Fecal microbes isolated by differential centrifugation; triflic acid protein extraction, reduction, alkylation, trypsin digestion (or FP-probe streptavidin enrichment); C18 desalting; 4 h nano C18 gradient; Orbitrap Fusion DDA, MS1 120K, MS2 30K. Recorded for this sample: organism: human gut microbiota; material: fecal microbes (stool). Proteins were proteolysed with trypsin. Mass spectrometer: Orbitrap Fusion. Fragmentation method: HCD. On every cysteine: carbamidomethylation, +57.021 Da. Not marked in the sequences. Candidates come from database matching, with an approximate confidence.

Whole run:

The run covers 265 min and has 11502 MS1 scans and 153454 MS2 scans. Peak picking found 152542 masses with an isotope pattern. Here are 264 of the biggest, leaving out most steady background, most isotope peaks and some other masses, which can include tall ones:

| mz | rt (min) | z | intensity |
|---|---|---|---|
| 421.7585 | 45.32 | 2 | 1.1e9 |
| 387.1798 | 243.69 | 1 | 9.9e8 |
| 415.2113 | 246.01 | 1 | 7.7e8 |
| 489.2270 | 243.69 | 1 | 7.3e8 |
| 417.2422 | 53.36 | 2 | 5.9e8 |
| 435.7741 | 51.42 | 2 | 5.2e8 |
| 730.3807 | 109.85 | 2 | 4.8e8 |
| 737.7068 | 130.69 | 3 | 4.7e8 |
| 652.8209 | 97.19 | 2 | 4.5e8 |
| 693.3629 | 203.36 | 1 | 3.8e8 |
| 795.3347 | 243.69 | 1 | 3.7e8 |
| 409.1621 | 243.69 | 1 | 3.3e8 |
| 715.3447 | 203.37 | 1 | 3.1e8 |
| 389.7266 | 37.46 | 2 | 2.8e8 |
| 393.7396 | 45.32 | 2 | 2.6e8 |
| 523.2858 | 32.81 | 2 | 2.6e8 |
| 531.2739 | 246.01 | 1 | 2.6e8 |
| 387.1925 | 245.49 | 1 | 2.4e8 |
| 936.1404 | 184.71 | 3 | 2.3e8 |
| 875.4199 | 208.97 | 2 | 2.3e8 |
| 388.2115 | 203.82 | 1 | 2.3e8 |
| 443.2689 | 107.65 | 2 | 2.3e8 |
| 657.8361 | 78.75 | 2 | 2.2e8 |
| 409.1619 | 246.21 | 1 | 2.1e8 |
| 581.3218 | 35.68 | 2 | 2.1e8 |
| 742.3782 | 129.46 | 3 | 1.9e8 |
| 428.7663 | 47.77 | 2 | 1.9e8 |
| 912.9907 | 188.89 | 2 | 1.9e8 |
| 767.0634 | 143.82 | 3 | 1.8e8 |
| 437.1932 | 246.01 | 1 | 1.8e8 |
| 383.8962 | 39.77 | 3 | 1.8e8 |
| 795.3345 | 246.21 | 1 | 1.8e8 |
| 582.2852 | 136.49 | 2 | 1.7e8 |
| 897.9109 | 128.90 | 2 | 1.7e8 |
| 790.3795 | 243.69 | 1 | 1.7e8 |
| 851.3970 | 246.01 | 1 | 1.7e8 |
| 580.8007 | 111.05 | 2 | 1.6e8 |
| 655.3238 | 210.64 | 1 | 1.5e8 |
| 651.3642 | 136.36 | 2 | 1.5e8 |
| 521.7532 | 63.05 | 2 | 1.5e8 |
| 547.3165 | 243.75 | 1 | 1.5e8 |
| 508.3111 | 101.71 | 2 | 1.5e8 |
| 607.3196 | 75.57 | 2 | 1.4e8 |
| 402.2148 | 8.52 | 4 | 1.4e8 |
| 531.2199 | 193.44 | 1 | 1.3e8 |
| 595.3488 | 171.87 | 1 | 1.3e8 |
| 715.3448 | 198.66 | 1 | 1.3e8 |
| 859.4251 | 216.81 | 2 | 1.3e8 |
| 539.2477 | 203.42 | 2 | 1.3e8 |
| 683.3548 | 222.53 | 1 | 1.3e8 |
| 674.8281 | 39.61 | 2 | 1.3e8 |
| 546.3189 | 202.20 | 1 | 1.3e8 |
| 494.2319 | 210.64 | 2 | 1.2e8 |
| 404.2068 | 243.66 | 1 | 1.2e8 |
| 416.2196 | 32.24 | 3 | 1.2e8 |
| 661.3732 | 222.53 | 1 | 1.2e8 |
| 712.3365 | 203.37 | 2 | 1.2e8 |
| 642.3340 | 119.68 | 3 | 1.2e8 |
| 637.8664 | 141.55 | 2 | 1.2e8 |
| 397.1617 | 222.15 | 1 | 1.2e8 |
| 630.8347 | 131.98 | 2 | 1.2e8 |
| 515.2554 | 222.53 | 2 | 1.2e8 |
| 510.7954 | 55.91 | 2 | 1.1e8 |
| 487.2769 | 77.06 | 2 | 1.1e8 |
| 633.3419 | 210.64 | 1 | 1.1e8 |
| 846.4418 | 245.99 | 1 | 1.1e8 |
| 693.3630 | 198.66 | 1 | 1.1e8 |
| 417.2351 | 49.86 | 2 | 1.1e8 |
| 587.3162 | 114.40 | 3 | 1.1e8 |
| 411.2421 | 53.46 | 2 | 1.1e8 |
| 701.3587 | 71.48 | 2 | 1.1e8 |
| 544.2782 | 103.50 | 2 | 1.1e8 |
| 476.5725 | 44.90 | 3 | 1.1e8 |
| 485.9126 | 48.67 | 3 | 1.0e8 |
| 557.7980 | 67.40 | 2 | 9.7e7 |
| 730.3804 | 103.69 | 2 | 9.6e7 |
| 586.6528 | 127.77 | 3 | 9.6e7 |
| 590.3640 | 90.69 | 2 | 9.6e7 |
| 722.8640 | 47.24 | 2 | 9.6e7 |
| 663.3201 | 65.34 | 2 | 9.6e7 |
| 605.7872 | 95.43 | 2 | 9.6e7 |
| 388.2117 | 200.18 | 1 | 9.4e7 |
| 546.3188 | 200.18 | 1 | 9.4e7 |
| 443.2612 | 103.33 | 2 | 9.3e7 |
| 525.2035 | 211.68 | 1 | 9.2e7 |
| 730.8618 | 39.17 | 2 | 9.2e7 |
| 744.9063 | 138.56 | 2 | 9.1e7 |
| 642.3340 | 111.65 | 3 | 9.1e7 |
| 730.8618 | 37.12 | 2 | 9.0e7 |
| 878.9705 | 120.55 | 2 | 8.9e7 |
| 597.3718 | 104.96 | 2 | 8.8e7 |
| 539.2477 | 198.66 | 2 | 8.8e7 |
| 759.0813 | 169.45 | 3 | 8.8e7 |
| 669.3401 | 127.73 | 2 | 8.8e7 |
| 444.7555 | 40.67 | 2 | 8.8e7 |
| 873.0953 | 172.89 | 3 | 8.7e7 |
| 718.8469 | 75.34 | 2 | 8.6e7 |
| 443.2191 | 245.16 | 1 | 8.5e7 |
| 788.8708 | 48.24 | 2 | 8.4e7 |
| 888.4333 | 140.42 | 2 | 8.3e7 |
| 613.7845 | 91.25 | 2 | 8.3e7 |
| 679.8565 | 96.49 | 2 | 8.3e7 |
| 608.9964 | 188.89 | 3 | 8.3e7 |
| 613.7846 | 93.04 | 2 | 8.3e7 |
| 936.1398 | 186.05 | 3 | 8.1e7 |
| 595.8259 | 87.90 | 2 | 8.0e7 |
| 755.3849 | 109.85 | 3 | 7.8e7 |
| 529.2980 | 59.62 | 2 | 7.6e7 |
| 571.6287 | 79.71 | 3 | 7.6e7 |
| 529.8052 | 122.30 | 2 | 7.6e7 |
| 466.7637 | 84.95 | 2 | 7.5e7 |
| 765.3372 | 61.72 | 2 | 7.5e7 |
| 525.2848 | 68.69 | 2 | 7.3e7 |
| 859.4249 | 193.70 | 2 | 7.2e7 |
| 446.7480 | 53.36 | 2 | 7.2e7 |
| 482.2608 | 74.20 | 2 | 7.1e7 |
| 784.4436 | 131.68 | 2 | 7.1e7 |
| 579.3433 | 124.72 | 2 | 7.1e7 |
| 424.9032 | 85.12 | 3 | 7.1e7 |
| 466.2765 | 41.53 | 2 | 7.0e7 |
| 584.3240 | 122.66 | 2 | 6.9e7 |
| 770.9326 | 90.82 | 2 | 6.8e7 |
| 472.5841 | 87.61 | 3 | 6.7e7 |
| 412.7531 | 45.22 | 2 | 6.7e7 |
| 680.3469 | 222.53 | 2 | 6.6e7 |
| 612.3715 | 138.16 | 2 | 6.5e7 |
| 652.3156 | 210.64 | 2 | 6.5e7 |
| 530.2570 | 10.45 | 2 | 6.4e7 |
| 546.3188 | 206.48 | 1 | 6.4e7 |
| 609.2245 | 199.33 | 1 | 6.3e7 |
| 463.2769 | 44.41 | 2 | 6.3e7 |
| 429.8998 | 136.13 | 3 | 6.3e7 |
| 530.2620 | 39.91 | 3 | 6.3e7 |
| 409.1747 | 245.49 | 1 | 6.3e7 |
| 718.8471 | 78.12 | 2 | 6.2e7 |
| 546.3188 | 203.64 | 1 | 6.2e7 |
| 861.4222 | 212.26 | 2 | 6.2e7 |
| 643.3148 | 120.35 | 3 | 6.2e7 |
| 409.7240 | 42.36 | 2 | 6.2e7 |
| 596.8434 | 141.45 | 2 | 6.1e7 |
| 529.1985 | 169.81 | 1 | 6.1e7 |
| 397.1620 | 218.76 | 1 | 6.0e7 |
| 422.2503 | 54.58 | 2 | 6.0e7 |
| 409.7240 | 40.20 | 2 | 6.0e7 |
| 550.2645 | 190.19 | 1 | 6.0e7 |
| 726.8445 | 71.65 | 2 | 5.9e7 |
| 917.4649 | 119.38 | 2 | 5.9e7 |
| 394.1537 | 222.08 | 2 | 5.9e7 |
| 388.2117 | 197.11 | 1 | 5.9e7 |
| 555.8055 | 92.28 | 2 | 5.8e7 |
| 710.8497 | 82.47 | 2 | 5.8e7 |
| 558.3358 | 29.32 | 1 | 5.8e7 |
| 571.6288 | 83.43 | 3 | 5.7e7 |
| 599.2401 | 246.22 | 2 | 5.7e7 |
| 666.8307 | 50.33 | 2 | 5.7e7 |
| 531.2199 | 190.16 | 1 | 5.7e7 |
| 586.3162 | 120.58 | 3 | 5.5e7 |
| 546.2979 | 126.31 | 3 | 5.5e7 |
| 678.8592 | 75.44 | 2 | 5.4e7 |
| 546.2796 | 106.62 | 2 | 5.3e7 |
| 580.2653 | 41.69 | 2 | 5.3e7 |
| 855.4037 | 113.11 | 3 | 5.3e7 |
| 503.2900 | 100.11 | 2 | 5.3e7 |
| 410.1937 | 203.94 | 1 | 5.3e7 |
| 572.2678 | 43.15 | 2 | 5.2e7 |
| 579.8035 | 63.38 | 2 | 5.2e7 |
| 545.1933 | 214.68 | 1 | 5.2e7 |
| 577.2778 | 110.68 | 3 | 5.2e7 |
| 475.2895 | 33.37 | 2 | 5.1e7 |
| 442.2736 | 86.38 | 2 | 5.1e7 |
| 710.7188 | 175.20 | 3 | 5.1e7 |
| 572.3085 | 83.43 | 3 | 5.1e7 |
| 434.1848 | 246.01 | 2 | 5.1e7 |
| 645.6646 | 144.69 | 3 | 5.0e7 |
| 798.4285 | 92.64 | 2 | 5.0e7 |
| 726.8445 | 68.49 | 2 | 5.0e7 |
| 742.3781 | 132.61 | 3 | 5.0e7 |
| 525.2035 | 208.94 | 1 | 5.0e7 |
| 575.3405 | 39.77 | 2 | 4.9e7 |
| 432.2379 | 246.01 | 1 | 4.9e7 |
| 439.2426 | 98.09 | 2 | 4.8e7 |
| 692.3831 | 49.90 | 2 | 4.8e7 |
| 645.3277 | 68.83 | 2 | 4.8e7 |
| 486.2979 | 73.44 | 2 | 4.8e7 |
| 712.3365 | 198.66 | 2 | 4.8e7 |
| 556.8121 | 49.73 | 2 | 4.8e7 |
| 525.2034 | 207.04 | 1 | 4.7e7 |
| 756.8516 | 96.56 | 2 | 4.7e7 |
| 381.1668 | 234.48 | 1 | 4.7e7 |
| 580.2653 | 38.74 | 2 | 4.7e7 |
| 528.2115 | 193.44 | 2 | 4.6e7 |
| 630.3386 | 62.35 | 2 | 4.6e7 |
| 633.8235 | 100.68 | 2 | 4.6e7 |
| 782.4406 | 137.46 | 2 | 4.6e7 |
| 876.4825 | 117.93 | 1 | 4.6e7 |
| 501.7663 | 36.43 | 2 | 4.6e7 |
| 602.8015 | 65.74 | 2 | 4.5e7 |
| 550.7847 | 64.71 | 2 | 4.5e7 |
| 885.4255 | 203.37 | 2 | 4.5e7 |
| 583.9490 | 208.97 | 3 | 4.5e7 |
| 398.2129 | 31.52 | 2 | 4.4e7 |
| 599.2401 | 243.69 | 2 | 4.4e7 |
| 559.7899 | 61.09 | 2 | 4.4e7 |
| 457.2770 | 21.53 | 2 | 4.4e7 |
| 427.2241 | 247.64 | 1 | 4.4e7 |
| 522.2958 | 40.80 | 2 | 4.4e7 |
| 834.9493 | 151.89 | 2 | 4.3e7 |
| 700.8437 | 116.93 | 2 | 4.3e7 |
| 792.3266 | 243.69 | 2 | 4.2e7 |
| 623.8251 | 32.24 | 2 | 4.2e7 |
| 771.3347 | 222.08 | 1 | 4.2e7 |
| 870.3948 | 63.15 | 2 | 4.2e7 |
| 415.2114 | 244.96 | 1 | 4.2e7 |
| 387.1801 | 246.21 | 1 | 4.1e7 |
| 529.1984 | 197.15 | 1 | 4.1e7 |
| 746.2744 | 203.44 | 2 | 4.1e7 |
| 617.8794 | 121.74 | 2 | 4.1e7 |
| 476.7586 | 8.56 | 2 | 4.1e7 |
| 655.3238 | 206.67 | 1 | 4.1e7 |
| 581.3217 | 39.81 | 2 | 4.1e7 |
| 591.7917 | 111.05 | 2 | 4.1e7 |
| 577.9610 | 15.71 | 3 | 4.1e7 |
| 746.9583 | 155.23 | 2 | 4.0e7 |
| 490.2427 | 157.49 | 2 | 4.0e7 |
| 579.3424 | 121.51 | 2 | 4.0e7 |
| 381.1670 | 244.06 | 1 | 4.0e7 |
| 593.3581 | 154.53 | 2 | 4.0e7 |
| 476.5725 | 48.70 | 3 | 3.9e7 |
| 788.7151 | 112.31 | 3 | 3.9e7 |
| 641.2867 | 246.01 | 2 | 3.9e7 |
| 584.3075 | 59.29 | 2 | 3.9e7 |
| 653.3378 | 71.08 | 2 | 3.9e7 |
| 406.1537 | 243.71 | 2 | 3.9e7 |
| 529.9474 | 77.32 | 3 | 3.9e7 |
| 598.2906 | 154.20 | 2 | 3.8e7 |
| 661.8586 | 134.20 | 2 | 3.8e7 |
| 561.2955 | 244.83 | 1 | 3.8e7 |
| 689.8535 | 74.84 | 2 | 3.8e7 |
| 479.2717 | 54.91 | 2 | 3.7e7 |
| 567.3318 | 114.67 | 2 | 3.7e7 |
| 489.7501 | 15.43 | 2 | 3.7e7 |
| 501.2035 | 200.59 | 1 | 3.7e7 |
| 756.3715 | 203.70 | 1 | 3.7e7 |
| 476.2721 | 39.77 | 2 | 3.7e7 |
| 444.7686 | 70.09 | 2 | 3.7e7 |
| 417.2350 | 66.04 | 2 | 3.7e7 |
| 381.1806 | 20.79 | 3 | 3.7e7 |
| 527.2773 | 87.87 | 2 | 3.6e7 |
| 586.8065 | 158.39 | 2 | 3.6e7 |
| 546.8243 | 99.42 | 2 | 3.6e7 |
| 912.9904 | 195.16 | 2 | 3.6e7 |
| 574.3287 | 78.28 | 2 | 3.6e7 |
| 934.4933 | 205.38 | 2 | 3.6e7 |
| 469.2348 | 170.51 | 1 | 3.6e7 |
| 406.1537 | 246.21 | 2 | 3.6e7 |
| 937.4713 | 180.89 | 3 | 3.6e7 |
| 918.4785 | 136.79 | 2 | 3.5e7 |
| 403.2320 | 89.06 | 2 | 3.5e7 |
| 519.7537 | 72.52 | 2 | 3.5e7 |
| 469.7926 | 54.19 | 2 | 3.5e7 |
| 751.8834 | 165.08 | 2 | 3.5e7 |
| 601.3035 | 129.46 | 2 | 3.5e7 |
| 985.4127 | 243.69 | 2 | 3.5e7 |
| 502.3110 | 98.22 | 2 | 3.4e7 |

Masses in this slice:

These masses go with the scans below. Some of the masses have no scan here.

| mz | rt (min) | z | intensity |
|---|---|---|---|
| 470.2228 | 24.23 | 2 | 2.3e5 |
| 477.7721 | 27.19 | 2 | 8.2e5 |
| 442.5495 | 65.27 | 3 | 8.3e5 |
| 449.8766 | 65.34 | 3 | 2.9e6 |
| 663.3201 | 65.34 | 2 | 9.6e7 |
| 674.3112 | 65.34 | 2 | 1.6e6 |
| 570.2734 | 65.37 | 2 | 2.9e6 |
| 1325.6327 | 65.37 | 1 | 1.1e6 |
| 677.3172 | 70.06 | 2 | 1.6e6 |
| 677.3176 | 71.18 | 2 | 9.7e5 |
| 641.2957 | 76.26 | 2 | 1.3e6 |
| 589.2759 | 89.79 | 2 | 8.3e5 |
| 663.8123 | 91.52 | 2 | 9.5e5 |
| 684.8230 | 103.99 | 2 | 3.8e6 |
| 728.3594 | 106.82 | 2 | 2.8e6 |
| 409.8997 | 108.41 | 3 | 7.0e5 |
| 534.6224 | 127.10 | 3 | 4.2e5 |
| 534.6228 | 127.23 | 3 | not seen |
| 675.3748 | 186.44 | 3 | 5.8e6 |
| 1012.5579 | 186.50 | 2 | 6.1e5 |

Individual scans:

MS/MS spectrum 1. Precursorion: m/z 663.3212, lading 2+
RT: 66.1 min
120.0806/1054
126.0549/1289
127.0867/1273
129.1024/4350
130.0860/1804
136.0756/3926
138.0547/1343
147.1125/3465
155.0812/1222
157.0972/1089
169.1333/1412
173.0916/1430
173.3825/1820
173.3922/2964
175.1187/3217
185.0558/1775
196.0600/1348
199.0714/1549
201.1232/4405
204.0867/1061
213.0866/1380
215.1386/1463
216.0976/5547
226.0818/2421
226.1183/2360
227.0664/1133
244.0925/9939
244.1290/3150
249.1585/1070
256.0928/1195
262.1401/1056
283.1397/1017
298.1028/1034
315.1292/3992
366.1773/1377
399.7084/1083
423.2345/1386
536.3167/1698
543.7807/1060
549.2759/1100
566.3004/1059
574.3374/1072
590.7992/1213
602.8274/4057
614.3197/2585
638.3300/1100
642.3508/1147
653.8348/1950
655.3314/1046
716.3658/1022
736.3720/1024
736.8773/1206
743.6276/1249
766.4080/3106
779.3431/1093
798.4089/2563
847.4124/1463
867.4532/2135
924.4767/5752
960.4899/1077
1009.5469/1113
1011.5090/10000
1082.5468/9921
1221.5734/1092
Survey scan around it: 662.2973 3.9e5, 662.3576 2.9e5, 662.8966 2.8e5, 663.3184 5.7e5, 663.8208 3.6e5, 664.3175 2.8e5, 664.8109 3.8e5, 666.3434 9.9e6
Leading candidate: NEASGTTELFTR [0.99]
Peak labels: 175.12 (y1 +R), 423.23 (y3 +FT), 536.32 (y4 +L), 766.41 (y6 +TE), 867.45 (y7 +T), 924.48 (y8 +G), 1011.51 (y9 +S), 1082.55 (y10 +A), 244.09 (b2 +NE), 315.13 (b3 +A), 226.08 (b2-H2O), 227.07 (b2-NH3), 298.10 (b3-NH3), 216.10 (a2), 120.08 (immonium F)

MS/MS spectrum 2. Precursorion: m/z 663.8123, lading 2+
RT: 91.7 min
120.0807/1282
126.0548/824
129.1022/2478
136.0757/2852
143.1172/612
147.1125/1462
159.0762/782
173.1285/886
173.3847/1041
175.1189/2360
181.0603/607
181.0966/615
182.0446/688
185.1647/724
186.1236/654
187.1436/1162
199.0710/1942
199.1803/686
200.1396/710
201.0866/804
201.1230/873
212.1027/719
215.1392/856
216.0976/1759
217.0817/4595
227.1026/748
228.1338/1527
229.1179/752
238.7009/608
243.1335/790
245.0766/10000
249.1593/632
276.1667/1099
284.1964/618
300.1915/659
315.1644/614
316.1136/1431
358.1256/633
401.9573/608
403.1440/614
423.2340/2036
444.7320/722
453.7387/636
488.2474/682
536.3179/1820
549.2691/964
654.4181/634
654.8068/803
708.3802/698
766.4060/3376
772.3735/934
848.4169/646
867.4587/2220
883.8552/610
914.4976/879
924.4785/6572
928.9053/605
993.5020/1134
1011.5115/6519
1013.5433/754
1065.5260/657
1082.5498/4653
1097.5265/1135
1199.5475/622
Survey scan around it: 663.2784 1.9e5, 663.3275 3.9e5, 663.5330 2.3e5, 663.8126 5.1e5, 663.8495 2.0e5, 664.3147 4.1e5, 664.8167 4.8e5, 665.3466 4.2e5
Compared with scan 1, the neutral mass is about 0.98 Da heavier. The peaks in common include that scan's y1, y3, y4, y6, y7, y8, y9 and y10. Shifted by that mass: that scan's b2 to 245.08, b3 to 316.11.
Leading candidate: N[+0.9840]EASGTTELFTR [0.95]
Peak labels: 175.12 (y1 +R), 276.17 (y2 +T), 423.23 (y3 +F), 536.32 (y4 +L), 766.41 (y6 +TE), 867.46 (y7 +T), 924.48 (y8 +G), 1011.51 (y9 +S), 1082.55 (y10 +A), 245.08 (b2 +N[+0.9840]E), 316.11 (b3 +A), 403.14 (b4 +S), 453.74 (y8-H2O^2), 993.50 (y9-H2O), 1065.53 (y10-NH3), 217.08 (a2), 654.81 (precursor-H2O^2), 159.08 (int(AS)), 201.09 (int(EA)), 215.14 (int(EL-CO)), 216.10 (int(ASG)), 243.13 (int(EL)), 120.08 (immonium F)

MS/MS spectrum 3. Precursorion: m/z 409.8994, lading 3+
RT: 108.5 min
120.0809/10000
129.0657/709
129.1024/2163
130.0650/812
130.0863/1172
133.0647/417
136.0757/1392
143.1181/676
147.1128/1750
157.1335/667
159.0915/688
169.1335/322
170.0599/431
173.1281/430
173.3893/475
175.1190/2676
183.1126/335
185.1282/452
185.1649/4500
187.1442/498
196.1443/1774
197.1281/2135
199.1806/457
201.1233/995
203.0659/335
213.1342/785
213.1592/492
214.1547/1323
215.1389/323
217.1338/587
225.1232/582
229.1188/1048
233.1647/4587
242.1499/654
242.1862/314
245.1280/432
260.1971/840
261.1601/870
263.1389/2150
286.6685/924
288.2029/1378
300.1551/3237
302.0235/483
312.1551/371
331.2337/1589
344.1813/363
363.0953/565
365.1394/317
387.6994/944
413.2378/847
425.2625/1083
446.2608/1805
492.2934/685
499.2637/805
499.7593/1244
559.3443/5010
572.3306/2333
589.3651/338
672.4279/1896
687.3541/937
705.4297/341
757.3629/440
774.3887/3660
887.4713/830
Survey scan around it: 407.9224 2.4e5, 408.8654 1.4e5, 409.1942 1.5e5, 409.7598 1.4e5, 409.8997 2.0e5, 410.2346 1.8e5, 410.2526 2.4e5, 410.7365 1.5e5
Leading candidate: VIQISDFHLR [0.99]
Peak labels: 175.12 (y1 +R), 288.20 (y2 +L), 425.26 (y3 +H), 213.13 (y3^2), 572.33 (y4 +F), 286.67 (y4^2), 687.35 (y5 +D), 344.18 (y5^2), 774.39 (y6 +S), 387.70 (y6^2), 887.47 (y7 +I), 213.16 (b2 +VI), 757.36 (y6-NH3), 499.26 (y8-H2O^2), 499.76 (y8-NH3^2), 185.16 (a2), 120.08 (immonium F)

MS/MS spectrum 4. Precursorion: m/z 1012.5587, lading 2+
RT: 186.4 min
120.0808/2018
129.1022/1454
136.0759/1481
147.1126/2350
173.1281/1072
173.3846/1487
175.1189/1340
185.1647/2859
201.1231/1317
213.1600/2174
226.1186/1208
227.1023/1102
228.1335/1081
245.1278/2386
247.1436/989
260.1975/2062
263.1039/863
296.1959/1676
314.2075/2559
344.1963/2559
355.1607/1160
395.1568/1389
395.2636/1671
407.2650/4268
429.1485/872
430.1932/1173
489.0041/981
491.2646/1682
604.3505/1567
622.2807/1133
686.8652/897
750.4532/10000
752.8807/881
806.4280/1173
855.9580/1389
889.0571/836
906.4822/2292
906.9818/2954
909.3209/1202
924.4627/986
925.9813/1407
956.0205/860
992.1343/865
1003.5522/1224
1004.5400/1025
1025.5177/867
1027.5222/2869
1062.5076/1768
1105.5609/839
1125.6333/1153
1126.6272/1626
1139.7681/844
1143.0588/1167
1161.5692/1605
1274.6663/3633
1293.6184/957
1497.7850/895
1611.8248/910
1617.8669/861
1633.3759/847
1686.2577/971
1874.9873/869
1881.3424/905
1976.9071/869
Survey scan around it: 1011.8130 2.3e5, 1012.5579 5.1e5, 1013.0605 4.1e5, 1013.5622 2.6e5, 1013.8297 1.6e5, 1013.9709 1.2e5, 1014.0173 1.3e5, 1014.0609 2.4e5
Leading candidate: LVTVNDEKDFIPFVFIK [0.99]
Peak labels: 147.11 (y1 +K), 260.20 (y2 +I), 407.27 (y3 +F), 750.45 (y6 +PFV), 1125.63 (y9 +DFI), 1497.79 (y12 +DEK), 1611.82 (y13 +N), 806.43 (y13^2), 855.96 (y14^2 +V), 906.48 (y15^2 +T), 956.02 (y16^2 +V), 213.16 (b2 +LV), 314.21 (b3 +T), 1161.57 (b10), 1274.67 (b11 +I), 1617.87 (b14 +PFV), 129.10 (y1-H2O), 296.20 (b3-H2O), 395.26 (b4-H2O), 185.16 (a2), 1003.55 (precursor-H2O^2), 173.13 (int(VT-CO)), 201.12 (int(VT)), 245.13 (int(PF)), 247.14 (int(FV)), 263.10 (int(DF)), 344.20 (int(PFV)), 430.19 (int(TVND)), 491.26 (int(PFVF)), 604.35 (int(PFVFI)), 120.08 (immonium F), 906.98 (y15^2 isotope)

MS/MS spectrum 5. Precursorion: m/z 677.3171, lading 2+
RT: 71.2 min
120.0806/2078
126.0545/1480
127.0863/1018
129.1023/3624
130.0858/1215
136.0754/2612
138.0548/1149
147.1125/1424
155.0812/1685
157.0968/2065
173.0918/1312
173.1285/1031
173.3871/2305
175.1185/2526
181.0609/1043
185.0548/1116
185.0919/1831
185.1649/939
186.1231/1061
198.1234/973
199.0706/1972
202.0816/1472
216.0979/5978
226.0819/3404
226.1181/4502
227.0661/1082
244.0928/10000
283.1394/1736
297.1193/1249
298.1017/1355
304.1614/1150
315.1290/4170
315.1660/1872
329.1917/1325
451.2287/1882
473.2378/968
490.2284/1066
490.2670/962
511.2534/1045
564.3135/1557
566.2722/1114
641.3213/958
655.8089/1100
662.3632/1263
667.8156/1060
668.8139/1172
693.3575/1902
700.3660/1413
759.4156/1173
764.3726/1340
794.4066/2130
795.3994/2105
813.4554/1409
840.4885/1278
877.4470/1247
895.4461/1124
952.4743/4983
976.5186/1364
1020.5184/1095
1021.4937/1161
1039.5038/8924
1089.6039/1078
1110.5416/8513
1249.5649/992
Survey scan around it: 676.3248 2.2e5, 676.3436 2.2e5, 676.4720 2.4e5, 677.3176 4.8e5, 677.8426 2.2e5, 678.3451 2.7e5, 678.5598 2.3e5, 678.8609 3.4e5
Against scan 1, this peptide measures about 27.99 Da heavier. Shared peaks include that scan's b2, b3 and y1. Moved by the same mass: that scan's y3 to 451.23, y4 to 564.31, y6 to 794.41, y7 to 895.45, y8 to 952.47.
Leading candidate: NEASGTTELFT[+27.9949]R [0.90]
Peak labels: 175.12 (y1 +R), 304.16 (y2 +T[+27.9949]), 451.23 (y3 +F), 564.31 (y4 +L), 693.36 (y5 +E), 794.41 (y6 +T), 895.45 (y7 +T), 952.47 (y8 +G), 1039.50 (y9 +S), 1110.54 (y10 +A), 244.09 (b2 +NE), 315.13 (b3 +A), 877.45 (y7-H2O), 1021.49 (y9-H2O), 511.25 (y9-H2O^2), 226.08 (b2-H2O), 227.07 (b2-NH3), 297.12 (b3-H2O), 298.10 (b3-NH3), 216.10 (a2), 120.08 (immonium F)

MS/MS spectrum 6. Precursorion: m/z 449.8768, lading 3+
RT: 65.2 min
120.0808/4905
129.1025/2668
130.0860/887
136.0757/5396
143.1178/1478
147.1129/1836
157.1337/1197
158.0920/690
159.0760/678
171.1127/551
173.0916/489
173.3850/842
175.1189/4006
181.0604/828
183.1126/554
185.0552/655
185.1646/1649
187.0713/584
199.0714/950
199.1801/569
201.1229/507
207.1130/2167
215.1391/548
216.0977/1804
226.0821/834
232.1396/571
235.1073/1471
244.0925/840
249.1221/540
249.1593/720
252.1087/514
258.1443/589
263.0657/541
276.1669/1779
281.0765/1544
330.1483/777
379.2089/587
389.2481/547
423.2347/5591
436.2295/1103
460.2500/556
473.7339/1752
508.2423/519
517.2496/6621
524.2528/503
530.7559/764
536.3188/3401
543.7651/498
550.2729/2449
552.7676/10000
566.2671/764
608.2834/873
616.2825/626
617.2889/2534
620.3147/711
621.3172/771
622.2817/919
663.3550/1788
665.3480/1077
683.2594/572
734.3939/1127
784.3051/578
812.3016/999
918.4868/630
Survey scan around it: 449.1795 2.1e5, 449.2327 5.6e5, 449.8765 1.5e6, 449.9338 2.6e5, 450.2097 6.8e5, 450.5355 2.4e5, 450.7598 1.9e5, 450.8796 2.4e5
Compared with scan 1, the neutral mass is about 21.98 Da heavier. The peaks in common include scan 1's b2, y1, y3 and y4.
Leading candidate: NEASGTTELFTR + a sodium ion in place of a proton (+21.982 Da) (site open) [0.90]
Peak labels: 175.12 (y1 +R), 276.17 (y2 +T), 423.23 (y3 +F), 536.32 (y4 +L), 473.73 (y8^2), 517.25 (y9^2 +S), 552.77 (y10^2 +A), 617.29 (y11^2 +E), 244.09 (b2 +NE), 812.30 (b8), 158.09 (y1-NH3), 508.24 (y9-H2O^2), 543.77 (y10-H2O^2), 608.28 (y11-H2O^2), 226.08 (b2-H2O), 216.10 (a2), 784.31 (a8), 159.08 (int(AS)), 249.12 (int(FT)), 120.08 (immonium F)

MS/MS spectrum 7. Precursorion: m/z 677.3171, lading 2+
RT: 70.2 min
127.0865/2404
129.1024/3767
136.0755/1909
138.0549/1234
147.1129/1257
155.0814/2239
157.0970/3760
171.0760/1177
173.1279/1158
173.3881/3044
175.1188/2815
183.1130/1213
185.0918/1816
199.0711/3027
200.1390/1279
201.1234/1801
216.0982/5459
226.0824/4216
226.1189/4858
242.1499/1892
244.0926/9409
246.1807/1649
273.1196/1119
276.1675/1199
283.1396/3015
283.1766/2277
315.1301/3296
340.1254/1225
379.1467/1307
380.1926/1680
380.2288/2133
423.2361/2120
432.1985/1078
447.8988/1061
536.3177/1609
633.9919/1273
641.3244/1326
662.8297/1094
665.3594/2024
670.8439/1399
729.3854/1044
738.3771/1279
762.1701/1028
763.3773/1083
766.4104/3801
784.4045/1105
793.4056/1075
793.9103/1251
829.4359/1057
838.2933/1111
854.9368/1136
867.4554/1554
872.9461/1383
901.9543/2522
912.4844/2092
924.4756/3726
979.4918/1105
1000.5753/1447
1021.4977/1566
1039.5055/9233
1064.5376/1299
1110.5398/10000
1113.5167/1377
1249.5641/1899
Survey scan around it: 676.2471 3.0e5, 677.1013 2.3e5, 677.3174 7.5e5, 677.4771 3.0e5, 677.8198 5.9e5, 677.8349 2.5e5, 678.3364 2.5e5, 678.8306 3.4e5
The same precursor as scan 5. A modification may sit on another residue here, which would move the fragments between the two sites. Recurring here: that scan's b2, b3, y1, y9 and y10.
Leading candidate: NEAS[+27.9949]GTTELFTR [0.90]
Peak labels: 175.12 (y1 +R), 276.17 (y2 +T), 423.24 (y3 +F), 536.32 (y4 +L), 665.36 (y5 +E), 766.41 (y6 +T), 867.46 (y7 +T), 924.48 (y8 +G), 1039.51 (y9 +S[+27.9949]), 1110.54 (y10 +A), 244.09 (b2 +NE), 315.13 (b3 +A), 1021.50 (y9-H2O), 226.08 (b2-H2O), 216.10 (a2)

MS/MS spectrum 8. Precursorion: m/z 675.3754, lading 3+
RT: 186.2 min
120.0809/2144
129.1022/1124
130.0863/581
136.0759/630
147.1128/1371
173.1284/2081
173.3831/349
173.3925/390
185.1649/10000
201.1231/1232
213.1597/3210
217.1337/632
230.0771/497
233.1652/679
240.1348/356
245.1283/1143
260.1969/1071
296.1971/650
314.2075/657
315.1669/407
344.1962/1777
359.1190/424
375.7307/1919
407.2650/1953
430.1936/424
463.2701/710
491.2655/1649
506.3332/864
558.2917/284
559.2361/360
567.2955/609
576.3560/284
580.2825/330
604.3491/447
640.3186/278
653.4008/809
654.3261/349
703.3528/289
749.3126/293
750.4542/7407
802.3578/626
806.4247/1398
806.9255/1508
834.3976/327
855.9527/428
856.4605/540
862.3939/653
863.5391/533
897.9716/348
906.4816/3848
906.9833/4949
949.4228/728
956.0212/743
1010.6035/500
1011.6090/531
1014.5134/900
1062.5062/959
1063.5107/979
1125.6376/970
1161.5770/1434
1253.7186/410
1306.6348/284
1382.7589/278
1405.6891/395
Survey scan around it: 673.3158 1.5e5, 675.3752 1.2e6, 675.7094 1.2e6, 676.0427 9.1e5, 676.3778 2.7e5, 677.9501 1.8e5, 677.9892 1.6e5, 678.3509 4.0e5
Same neutral mass as scan 4, at another charge and at about the same time. Shared peaks include that scan's y2, y3, y6, y9, y13^2, y14^2, y15^2 and y16^2.
Leading candidate: LVTVNDEKDFIPFVFIK [0.99]
Peak labels: 147.11 (y1 +K), 260.20 (y2 +I), 407.27 (y3 +F), 506.33 (y4 +V), 653.40 (y5 +F), 750.45 (y6 +P), 375.73 (y6^2), 863.54 (y7 +I), 1010.60 (y8 +F), 1125.64 (y9 +D), 1253.72 (y10 +K), 1382.76 (y11 +E), 806.42 (y13^2 +ND), 855.95 (y14^2 +V), 906.48 (y15^2 +T), 956.02 (y16^2 +V), 213.16 (b2 +LV), 314.21 (b3 +T), 1014.51 (b9), 1161.58 (b10 +F), 129.10 (y1-H2O), 130.09 (y1-NH3), 897.97 (y15-NH3^2), 296.20 (b3-H2O), 185.16 (a2), 173.13 (int(VT-CO)), 201.12 (int(VT)), 217.13 (int(PF-CO)), 230.08 (int(ND)), 245.13 (int(PF)), 315.17 (int(TVN)), 344.20 (int(PFV)), 359.12 (int(NDE)), 430.19 (int(TVND)), 491.27 (int(PFVF)), 604.35 (int(PFVFI)), 120.08 (immonium F), 806.93 (y13^2 isotope), 856.46 (y14^2 isotope), 906.98 (y15^2 isotope), 1011.61 (y8 isotope)

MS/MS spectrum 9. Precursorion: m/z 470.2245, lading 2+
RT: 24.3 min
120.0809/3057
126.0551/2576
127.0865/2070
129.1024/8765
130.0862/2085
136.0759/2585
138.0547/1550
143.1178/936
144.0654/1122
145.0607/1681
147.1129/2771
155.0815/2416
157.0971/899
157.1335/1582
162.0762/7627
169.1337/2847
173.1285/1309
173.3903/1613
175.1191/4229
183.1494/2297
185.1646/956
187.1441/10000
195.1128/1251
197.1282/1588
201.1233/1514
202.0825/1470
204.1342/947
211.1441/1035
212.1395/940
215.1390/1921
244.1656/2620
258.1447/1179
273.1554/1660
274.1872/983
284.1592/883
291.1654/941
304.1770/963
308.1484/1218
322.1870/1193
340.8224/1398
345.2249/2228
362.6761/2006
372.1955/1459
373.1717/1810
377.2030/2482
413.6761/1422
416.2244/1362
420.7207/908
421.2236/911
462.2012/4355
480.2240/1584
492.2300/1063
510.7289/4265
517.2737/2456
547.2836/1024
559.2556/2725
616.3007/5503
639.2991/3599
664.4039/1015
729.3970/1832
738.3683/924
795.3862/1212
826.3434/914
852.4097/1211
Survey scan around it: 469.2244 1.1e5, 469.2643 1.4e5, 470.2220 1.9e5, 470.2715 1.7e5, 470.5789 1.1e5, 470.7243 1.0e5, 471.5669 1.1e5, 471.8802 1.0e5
Leading candidate: SGGVFDTEK [0.99]
Peak labels: 147.11 (y1 +K), 377.20 (y3 +TE), 492.23 (y4 +D), 639.30 (y5 +F), 738.37 (y6 +V), 795.39 (y7 +G), 852.41 (y8 +G), 145.06 (b2 +SG), 202.08 (b3 +G), 129.10 (y1-H2O), 130.09 (y1-NH3), 258.14 (y2-H2O), 120.08 (immonium F)

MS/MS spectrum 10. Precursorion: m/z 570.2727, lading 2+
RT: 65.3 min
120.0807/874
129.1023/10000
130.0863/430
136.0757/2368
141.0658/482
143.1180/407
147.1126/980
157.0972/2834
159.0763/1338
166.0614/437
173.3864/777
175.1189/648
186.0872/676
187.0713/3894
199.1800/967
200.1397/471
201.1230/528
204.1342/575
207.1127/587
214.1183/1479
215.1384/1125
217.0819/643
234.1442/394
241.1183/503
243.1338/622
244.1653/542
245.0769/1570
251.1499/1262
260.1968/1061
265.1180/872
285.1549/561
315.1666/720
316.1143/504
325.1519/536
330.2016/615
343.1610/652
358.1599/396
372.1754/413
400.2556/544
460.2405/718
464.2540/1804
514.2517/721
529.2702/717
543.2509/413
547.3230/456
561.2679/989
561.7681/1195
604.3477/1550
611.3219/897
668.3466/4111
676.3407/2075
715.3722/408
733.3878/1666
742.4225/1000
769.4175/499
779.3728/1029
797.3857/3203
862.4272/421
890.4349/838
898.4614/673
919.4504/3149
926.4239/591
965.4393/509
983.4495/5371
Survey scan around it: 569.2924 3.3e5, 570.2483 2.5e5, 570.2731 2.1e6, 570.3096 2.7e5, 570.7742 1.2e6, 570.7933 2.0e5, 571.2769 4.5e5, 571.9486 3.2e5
Leading candidate: GVGEEGFGM[+15.9949]LK [0.99]
Peak labels: 147.11 (y1 +K), 260.20 (y2 +L), 464.25 (y4 +GM[+15.9949]), 611.32 (y5 +F), 668.35 (y6 +G), 797.39 (y7 +E), 926.42 (y8 +E), 983.45 (y9 +G), 157.10 (b2 +GV), 214.12 (b3 +G), 343.16 (b4 +E), 130.09 (y1-NH3), 400.26 (y4-CH4SO), 547.32 (y5-CH4SO), 604.35 (y6-CH4SO), 733.39 (y7-CH4SO), 779.37 (y7-H2O), 862.43 (y8-CH4SO), 919.45 (y9-CH4SO), 965.44 (y9-H2O), 325.15 (b4-H2O), 129.10 (a2), 315.17 (a4), 561.27 (precursor-H2O^2), 159.08 (int(GE-CO)), 187.07 (int(GE)), 316.11 (int(GEE)), 120.08 (immonium F), 561.77 (precursor-H2O^2 isotope)

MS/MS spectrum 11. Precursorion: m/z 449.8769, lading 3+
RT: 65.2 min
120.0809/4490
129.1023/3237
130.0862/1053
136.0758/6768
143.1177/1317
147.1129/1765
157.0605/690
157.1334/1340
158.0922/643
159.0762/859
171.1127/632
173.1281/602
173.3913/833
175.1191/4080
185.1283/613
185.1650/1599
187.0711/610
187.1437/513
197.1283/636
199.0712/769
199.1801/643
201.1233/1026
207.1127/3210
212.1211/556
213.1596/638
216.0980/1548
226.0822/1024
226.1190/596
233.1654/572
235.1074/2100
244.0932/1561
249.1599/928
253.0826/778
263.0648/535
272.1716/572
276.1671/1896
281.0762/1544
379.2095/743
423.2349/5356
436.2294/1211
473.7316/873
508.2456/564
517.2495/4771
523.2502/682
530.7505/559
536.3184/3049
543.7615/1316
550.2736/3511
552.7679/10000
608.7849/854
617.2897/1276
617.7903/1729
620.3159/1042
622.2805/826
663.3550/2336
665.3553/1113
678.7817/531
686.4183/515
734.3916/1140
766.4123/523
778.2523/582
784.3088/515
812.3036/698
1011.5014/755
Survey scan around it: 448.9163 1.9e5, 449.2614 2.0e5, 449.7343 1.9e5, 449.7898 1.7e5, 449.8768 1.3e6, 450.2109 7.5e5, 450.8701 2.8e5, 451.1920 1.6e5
Same neutral mass and time as scan 6, whose b8, y2, y3, y4, y8^2, y9^2, y10^2 and y11^2 recur. So this is probably the same peptide, though this scan can't settle it alone.
Leading candidate: no confident match

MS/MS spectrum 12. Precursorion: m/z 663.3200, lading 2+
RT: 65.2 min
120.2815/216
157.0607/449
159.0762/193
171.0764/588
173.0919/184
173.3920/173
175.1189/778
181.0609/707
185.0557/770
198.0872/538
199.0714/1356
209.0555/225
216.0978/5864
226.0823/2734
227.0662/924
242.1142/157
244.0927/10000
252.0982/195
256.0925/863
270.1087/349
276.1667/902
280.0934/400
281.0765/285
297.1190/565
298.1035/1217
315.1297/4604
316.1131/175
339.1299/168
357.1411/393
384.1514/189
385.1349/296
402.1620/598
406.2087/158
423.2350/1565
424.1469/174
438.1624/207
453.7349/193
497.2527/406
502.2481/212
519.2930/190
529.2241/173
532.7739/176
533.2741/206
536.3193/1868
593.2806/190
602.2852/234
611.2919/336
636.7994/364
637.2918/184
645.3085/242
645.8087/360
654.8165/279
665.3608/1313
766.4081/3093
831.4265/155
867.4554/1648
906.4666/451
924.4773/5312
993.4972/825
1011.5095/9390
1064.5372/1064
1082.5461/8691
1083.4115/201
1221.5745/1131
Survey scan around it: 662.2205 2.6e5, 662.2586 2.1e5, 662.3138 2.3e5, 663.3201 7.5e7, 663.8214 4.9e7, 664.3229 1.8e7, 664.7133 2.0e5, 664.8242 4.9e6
Same precursor as scan 1. Shared peaks include that scan's y1, y3, y4, y6, y7, y8, y9 and y10.
Leading candidate: NEASGTTELFTR [0.99]
Peak labels: 175.12 (y1 +R), 276.17 (y2 +T), 423.24 (y3 +F), 536.32 (y4 +L), 665.36 (y5 +E), 766.41 (y6 +T), 867.46 (y7 +T), 924.48 (y8 +G), 1011.51 (y9 +S), 1082.55 (y10 +A), 244.09 (b2 +NE), 315.13 (b3 +A), 402.16 (b4 +S), 406.21 (y3-NH3), 519.29 (y4-NH3), 906.47 (y8-H2O), 453.73 (y8-H2O^2), 993.50 (y9-H2O), 497.25 (y9-H2O^2), 1064.54 (y10-H2O), 532.77 (y10-H2O^2), 226.08 (b2-H2O), 227.07 (b2-NH3), 297.12 (b3-H2O), 298.10 (b3-NH3), 384.15 (b4-H2O), 385.13 (b4-NH3), 216.10 (a2), 159.08 (int(AS)), 533.27 (y10-H2O^2 isotope)

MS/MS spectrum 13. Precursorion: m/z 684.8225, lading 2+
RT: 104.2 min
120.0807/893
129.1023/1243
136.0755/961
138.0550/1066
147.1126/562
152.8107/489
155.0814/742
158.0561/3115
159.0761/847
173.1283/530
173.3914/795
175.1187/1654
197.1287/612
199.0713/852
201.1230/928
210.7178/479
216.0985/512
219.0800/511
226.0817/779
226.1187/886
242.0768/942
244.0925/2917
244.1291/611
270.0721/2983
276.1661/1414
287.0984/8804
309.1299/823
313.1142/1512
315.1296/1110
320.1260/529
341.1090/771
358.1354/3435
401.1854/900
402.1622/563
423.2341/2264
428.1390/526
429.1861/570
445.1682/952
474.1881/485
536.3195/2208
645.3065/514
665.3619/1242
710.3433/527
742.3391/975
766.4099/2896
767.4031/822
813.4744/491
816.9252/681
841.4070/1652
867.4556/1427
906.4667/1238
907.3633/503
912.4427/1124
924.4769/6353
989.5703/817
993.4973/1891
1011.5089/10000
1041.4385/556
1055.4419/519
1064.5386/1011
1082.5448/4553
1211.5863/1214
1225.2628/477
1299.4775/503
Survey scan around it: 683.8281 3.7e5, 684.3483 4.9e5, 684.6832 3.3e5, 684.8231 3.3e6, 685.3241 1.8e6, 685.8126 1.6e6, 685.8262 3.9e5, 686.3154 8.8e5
Compared with scan 1, this peptide measures about 43.00 Da heavier. Recurring here: that scan's y1, y3, y4, y6, y7, y8, y9 and y10. Moved by the same mass: that scan's b2 to 287.10, b3 to 358.14.
Leading candidate: [+43.0058]-NEASGTTELFTR [0.85]
Peak labels: 175.12 (y1 +R), 276.17 (y2 +T), 423.23 (y3 +F), 536.32 (y4 +L), 665.36 (y5 +E), 766.41 (y6 +T), 867.46 (y7 +T), 924.48 (y8 +G), 1011.51 (y9 +S), 1082.54 (y10 +A), 1211.59 (y11 +E), 158.06 (b1 +[+43.0058]-N), 287.10 (b2 +E), 358.14 (b3 +A), 445.17 (b4 +S), 906.47 (y8-H2O), 993.50 (y9-H2O), 1064.54 (y10-H2O), 270.07 (b2-NH3), 341.11 (b3-NH3), 428.14 (b4-NH3), 159.08 (int(AS)), 216.10 (int(ASG)), 120.08 (immonium F)

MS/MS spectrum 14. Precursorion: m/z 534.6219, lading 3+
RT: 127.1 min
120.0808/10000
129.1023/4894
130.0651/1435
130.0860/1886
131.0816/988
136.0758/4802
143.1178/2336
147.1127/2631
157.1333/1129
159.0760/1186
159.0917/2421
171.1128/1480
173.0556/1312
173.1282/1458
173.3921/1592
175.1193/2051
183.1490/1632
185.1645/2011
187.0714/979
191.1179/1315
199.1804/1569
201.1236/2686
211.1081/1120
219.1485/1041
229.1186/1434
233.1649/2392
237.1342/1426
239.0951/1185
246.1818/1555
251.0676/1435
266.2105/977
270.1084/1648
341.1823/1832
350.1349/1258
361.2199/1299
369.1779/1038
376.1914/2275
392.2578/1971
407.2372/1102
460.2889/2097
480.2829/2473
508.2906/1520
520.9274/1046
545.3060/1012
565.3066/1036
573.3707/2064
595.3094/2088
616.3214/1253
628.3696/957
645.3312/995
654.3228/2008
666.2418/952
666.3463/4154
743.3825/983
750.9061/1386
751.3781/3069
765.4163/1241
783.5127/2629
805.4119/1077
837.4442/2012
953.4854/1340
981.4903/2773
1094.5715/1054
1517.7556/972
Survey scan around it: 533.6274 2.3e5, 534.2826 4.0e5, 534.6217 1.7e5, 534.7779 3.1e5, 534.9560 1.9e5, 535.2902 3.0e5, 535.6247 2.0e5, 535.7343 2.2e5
Leading candidate: TGLVHISEVADSFVK [0.99]
Peak labels: 147.11 (y1 +K), 246.18 (y2 +V), 480.28 (y4 +SF), 595.31 (y5 +D), 666.35 (y6 +A), 765.42 (y7 +V), 981.49 (y9 +SE), 1094.57 (y10 +I), 616.32 (y11^2 +H), 750.91 (y14^2 +GLV), 159.08 (b2 +TG), 508.29 (b5 +LVH), 837.44 (b8 +ISE), 129.10 (y1-H2O), 130.09 (y1-NH3), 131.08 (a2), 350.13 (int(DSF)), 120.08 (immonium F)

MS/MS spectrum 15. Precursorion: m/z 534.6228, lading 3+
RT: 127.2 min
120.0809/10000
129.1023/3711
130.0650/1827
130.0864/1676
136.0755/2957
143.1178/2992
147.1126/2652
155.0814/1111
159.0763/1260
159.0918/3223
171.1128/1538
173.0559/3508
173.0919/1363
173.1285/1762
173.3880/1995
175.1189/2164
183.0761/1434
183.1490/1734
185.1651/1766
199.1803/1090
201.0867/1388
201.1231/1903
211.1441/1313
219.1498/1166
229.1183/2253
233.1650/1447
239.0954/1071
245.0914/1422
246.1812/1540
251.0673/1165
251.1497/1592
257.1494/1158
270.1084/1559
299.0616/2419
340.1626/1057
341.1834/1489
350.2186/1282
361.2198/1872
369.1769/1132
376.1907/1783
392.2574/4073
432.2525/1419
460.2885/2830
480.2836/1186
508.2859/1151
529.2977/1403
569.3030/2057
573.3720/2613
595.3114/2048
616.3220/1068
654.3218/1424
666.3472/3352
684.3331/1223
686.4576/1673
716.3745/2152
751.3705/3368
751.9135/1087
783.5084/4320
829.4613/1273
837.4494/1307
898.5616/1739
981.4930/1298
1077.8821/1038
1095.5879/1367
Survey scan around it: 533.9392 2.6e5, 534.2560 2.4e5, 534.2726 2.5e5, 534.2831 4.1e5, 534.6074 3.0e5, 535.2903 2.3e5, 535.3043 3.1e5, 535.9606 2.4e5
Same precursor as scan 14 and at about the same time. Shared peaks include that scan's b8, y1, y2, y4, y5, y6, y9 and y11^2.
Leading candidate: TGLVHISEVADSFVK [0.99]
Peak labels: 147.11 (y1 +K), 246.18 (y2 +V), 480.28 (y4 +SF), 595.31 (y5 +D), 666.35 (y6 +A), 981.49 (y9 +SEV), 616.32 (y11^2 +HI), 159.08 (b2 +TG), 508.29 (b5 +LVH), 837.45 (b8 +ISE), 129.10 (y1-H2O), 130.09 (y1-NH3), 350.22 (int(LVH)), 120.08 (immonium F)

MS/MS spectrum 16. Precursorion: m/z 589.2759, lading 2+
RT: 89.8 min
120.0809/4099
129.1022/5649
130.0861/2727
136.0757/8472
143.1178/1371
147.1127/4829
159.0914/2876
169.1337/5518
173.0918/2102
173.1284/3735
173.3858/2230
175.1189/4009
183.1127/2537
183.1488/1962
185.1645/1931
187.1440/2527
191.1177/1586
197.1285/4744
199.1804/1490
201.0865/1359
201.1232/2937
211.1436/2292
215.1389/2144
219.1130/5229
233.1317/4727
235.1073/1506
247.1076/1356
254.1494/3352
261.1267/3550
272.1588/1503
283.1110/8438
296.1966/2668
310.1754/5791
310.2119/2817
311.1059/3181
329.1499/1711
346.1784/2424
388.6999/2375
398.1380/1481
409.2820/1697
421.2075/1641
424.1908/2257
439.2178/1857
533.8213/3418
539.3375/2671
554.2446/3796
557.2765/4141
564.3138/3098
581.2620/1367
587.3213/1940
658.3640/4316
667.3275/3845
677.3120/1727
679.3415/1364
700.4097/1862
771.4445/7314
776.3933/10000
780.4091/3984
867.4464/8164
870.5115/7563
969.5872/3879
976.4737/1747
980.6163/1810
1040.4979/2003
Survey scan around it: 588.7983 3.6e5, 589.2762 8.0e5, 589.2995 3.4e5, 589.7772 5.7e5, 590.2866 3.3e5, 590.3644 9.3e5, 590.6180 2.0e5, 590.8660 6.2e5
Leading candidate: M[+15.9949]YSLIDEYK [0.99]
Peak labels: 147.11 (y1 +K), 310.18 (y2 +Y), 439.22 (y3 +E), 554.24 (y4 +D), 667.33 (y5 +I), 780.41 (y6 +L), 867.45 (y7 +S), 311.11 (b2 +M[+15.9949]Y), 398.14 (b3 +S), 129.10 (y1-H2O), 130.09 (y1-NH3), 421.21 (y3-H2O), 247.11 (b2-CH4SO), 283.11 (a2), 557.28 (precursor-CH4SO^2), 136.08 (immonium Y)

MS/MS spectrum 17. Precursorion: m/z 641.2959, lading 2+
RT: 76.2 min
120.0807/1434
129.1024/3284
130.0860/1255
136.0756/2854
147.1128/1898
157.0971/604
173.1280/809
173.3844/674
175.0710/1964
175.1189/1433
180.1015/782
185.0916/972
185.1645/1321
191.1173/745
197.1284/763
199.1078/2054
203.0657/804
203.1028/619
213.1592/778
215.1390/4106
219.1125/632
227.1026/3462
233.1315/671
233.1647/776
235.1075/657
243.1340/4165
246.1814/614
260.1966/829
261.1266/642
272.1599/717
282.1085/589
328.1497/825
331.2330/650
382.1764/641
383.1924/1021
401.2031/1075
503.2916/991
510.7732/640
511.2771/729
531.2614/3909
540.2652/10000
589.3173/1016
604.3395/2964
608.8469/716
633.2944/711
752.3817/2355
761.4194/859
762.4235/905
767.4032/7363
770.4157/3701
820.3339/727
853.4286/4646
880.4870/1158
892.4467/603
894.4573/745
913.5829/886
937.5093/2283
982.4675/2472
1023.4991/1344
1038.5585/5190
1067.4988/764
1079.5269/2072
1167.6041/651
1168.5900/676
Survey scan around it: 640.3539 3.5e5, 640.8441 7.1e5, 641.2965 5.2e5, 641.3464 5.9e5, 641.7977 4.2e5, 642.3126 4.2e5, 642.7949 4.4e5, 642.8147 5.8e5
Leading candidate: DSPETYEEALK [0.99]
Peak labels: 147.11 (y1 +K), 260.20 (y2 +L), 331.23 (y3 +A), 589.32 (y5 +EE), 752.38 (y6 +Y), 853.43 (y7 +T), 982.47 (y8 +E), 1079.53 (y9 +P), 540.27 (y9^2), 203.07 (b2 +DS), 129.10 (y1-H2O), 130.09 (y1-NH3), 531.26 (y9-H2O^2), 282.11 (b3-H2O), 175.07 (a2), 328.15 (int(PET)), 136.08 (immonium Y)

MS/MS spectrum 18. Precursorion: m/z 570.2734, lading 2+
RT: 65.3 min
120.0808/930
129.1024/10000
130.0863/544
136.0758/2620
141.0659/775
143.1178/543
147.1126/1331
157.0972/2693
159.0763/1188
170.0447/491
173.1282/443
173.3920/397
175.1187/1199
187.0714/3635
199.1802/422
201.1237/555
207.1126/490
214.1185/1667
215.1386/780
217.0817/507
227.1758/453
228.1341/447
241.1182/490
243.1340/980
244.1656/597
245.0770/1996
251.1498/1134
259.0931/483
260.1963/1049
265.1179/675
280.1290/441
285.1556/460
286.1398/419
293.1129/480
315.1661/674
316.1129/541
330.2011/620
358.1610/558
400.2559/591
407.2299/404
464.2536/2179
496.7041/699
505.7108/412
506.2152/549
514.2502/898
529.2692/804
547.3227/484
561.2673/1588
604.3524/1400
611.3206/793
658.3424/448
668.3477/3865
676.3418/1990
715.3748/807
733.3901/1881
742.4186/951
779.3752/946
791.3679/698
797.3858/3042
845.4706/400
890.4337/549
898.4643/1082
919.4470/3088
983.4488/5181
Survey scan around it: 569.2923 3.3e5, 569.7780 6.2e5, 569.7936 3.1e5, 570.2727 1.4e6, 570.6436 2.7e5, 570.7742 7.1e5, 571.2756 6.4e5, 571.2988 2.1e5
The same precursor as scan 10 and at about the same time. Recurring here: scan 10's b3, y1, y2, y4, y5, y6, y7 and y9.
Leading candidate: GVGEEGFGM[+15.9949]LK [0.99]
Peak labels: 147.11 (y1 +K), 260.20 (y2 +L), 407.23 (y3 +M[+15.9949]), 464.25 (y4 +G), 611.32 (y5 +F), 668.35 (y6 +G), 797.39 (y7 +E), 983.45 (y9 +GE), 157.10 (b2 +GV), 214.12 (b3 +G), 130.09 (y1-NH3), 400.26 (y4-CH4SO), 547.32 (y5-CH4SO), 733.39 (y7-CH4SO), 779.38 (y7-H2O), 919.45 (y9-CH4SO), 129.10 (a2), 561.27 (precursor-H2O^2), 159.08 (int(GE-CO)), 187.07 (int(GE)), 259.09 (int(EE)), 286.14 (int(VGE)), 316.11 (int(GEE)), 120.08 (immonium F)

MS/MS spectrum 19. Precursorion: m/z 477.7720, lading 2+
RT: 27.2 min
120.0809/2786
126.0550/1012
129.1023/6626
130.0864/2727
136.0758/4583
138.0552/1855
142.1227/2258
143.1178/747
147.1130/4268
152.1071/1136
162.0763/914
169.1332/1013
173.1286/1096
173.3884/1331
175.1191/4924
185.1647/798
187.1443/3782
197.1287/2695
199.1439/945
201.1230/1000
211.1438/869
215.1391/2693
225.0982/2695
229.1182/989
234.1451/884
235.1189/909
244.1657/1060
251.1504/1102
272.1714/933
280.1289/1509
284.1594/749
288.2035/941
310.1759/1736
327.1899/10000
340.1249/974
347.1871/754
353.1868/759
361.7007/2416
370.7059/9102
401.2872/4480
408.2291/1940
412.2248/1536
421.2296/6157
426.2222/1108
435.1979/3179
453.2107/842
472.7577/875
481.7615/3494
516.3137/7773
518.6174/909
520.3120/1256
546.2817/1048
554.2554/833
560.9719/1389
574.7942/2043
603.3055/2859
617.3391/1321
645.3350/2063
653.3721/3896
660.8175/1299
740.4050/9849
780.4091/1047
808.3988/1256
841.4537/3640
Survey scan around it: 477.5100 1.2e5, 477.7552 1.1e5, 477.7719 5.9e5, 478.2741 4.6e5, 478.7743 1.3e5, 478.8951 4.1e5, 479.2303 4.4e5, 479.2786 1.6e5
Leading candidate: LTSHDIIR [0.99]
Peak labels: 175.12 (y1 +R), 288.20 (y2 +I), 401.29 (y3 +I), 516.31 (y4 +D), 653.37 (y5 +H), 327.19 (y5^2), 740.41 (y6 +S), 370.71 (y6^2), 841.45 (y7 +T), 421.23 (y7^2), 215.14 (b2 +LT), 554.26 (b5 +SHD), 361.70 (y6-H2O^2), 412.22 (y7-H2O^2), 197.13 (b2-H2O), 284.16 (b3-H2O), 187.14 (a2), 201.12 (int(DI-CO)), 225.10 (int(SH)), 229.12 (int(DI)), 340.12 (int(SHD)), 453.21 (int(SHDI))

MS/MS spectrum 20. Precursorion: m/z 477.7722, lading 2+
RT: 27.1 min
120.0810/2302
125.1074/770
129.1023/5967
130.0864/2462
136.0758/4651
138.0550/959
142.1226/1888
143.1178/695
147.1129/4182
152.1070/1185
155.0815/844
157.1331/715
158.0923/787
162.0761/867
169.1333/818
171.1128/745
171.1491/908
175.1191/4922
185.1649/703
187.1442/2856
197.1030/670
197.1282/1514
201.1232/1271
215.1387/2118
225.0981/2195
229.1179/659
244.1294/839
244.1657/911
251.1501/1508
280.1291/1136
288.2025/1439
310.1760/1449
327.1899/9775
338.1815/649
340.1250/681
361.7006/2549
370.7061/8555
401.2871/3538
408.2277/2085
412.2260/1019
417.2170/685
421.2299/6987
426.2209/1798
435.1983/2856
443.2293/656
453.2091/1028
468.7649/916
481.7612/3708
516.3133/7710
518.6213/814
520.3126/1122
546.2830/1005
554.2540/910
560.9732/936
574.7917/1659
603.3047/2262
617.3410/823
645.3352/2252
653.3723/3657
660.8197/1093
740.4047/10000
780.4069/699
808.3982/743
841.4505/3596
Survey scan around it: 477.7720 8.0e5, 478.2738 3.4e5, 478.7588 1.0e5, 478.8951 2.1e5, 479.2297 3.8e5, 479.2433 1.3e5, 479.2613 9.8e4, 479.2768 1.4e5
The same precursor as scan 19 and at about the same time. Shared peaks include scan 19's y3, y4, y5, y5^2, y6, y6^2, y7 and y7^2.
Leading candidate: LTSHDIIR [0.99]
Peak labels: 175.12 (y1 +R), 288.20 (y2 +I), 401.29 (y3 +I), 516.31 (y4 +D), 653.37 (y5 +H), 327.19 (y5^2), 740.40 (y6 +S), 370.71 (y6^2), 841.45 (y7 +T), 421.23 (y7^2), 215.14 (b2 +LT), 554.25 (b5 +SHD), 158.09 (y1-NH3), 361.70 (y6-H2O^2), 412.23 (y7-H2O^2), 197.13 (b2-H2O), 187.14 (a2), 468.76 (precursor-H2O^2), 197.10 (int(SH-CO)), 201.12 (int(DI-CO)), 225.10 (int(SH)), 229.12 (int(DI)), 340.13 (int(SHD)), 453.21 (int(SHDI))

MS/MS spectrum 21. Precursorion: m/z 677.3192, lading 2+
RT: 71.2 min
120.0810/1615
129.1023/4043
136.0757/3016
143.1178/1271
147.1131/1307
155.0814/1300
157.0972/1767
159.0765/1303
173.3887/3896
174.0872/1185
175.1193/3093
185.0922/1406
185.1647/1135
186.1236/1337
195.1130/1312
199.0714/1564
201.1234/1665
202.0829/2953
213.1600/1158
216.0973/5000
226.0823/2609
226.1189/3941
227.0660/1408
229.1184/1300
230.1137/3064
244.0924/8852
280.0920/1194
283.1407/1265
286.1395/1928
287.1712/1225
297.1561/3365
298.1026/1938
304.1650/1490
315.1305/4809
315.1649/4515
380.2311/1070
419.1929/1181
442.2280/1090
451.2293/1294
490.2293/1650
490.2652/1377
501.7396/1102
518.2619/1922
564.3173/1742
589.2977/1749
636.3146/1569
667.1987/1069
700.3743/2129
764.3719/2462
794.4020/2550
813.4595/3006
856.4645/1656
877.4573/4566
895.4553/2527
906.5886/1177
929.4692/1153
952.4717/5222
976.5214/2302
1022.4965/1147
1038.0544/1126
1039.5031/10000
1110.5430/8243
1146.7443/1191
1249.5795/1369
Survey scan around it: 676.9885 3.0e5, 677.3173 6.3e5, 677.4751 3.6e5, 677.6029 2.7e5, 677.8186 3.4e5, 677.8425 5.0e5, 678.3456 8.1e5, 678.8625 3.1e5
The same precursor as scan 5 and at about the same time. Shared peaks include that scan's y2, y3, y4, y6, y7, y8, y9 and y10.
Leading candidate: NEASGTTELFT[+27.9949]R [0.90]
Peak labels: 175.12 (y1 +R), 304.17 (y2 +T[+27.9949]), 451.23 (y3 +F), 564.32 (y4 +L), 794.40 (y6 +TE), 895.46 (y7 +T), 952.47 (y8 +G), 1039.50 (y9 +S), 1110.54 (y10 +A), 244.09 (b2 +NE), 315.13 (b3 +A), 226.08 (b2-H2O), 227.07 (b2-NH3), 298.10 (b3-NH3), 216.10 (a2), 159.08 (int(AS)), 120.08 (immonium F)

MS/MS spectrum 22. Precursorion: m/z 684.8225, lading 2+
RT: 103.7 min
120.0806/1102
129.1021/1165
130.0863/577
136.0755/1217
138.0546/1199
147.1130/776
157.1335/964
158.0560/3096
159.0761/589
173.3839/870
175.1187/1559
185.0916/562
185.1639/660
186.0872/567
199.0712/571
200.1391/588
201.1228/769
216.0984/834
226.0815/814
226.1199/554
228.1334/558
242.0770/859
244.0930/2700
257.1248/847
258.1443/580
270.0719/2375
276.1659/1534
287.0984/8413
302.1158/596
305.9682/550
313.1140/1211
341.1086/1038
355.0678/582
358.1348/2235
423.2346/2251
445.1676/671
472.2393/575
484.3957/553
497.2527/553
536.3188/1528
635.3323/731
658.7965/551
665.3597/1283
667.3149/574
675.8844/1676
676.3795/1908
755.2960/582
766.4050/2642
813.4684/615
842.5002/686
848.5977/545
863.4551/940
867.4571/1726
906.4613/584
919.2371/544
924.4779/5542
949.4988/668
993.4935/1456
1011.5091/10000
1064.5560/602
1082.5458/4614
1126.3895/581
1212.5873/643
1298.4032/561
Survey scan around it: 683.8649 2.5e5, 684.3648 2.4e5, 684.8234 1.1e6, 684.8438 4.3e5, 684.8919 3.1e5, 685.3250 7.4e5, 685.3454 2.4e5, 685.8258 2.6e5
Same precursor as scan 13 and at about the same time. Recurring here: scan 13's y3, y4, y5, y6, y7, y8, y9 and y10.
Leading candidate: [+43.0058]-NEASGTTELFTR [0.85]
Peak labels: 175.12 (y1 +R), 276.17 (y2 +T), 423.23 (y3 +F), 536.32 (y4 +L), 665.36 (y5 +E), 766.41 (y6 +T), 867.46 (y7 +T), 924.48 (y8 +G), 1011.51 (y9 +S), 1082.55 (y10 +A), 158.06 (b1 +[+43.0058]-N), 287.10 (b2 +E), 358.13 (b3 +A), 445.17 (b4 +S), 906.46 (y8-H2O), 993.49 (y9-H2O), 497.25 (y9-H2O^2), 270.07 (b2-NH3), 341.11 (b3-NH3), 159.08 (int(AS)), 216.10 (int(ASG)), 120.08 (immonium F)

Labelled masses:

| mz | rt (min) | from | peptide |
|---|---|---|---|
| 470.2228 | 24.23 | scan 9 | SGGVFDTEK |
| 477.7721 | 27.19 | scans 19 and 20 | LTSHDIIR |
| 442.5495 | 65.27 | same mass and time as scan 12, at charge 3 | NEASGTTELFTR |
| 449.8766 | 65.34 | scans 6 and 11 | NEASGTTELFTR with a sodium ion in place of a proton (+21.982 Da); the site is not settled |
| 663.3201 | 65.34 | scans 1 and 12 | NEASGTTELFTR |
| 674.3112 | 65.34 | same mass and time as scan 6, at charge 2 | NEASGTTELFTR plus a sodium ion in place of a proton (+21.982 Da), site not determined |
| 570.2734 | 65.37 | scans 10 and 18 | GVGEEGFGM[+15.9949]LK |
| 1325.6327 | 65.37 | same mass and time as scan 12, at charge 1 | NEASGTTELFTR |
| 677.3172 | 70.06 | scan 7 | NEAS[+27.9949]GTTELFTR |
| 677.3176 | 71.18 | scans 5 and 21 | NEASGTTELFT[+27.9949]R |
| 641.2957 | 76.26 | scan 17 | DSPETYEEALK |
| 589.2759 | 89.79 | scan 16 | M[+15.9949]YSLIDEYK |
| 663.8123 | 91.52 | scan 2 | N[+0.9840]EASGTTELFTR |
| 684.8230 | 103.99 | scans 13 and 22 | [+43.0058]-NEASGTTELFTR |
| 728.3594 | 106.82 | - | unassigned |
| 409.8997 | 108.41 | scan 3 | VIQISDFHLR |
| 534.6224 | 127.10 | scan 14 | TGLVHISEVADSFVK |
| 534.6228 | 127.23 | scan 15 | TGLVHISEVADSFVK |
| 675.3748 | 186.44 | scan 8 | LVTVNDEKDFIPFVFIK |
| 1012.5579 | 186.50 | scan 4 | LVTVNDEKDFIPFVFIK |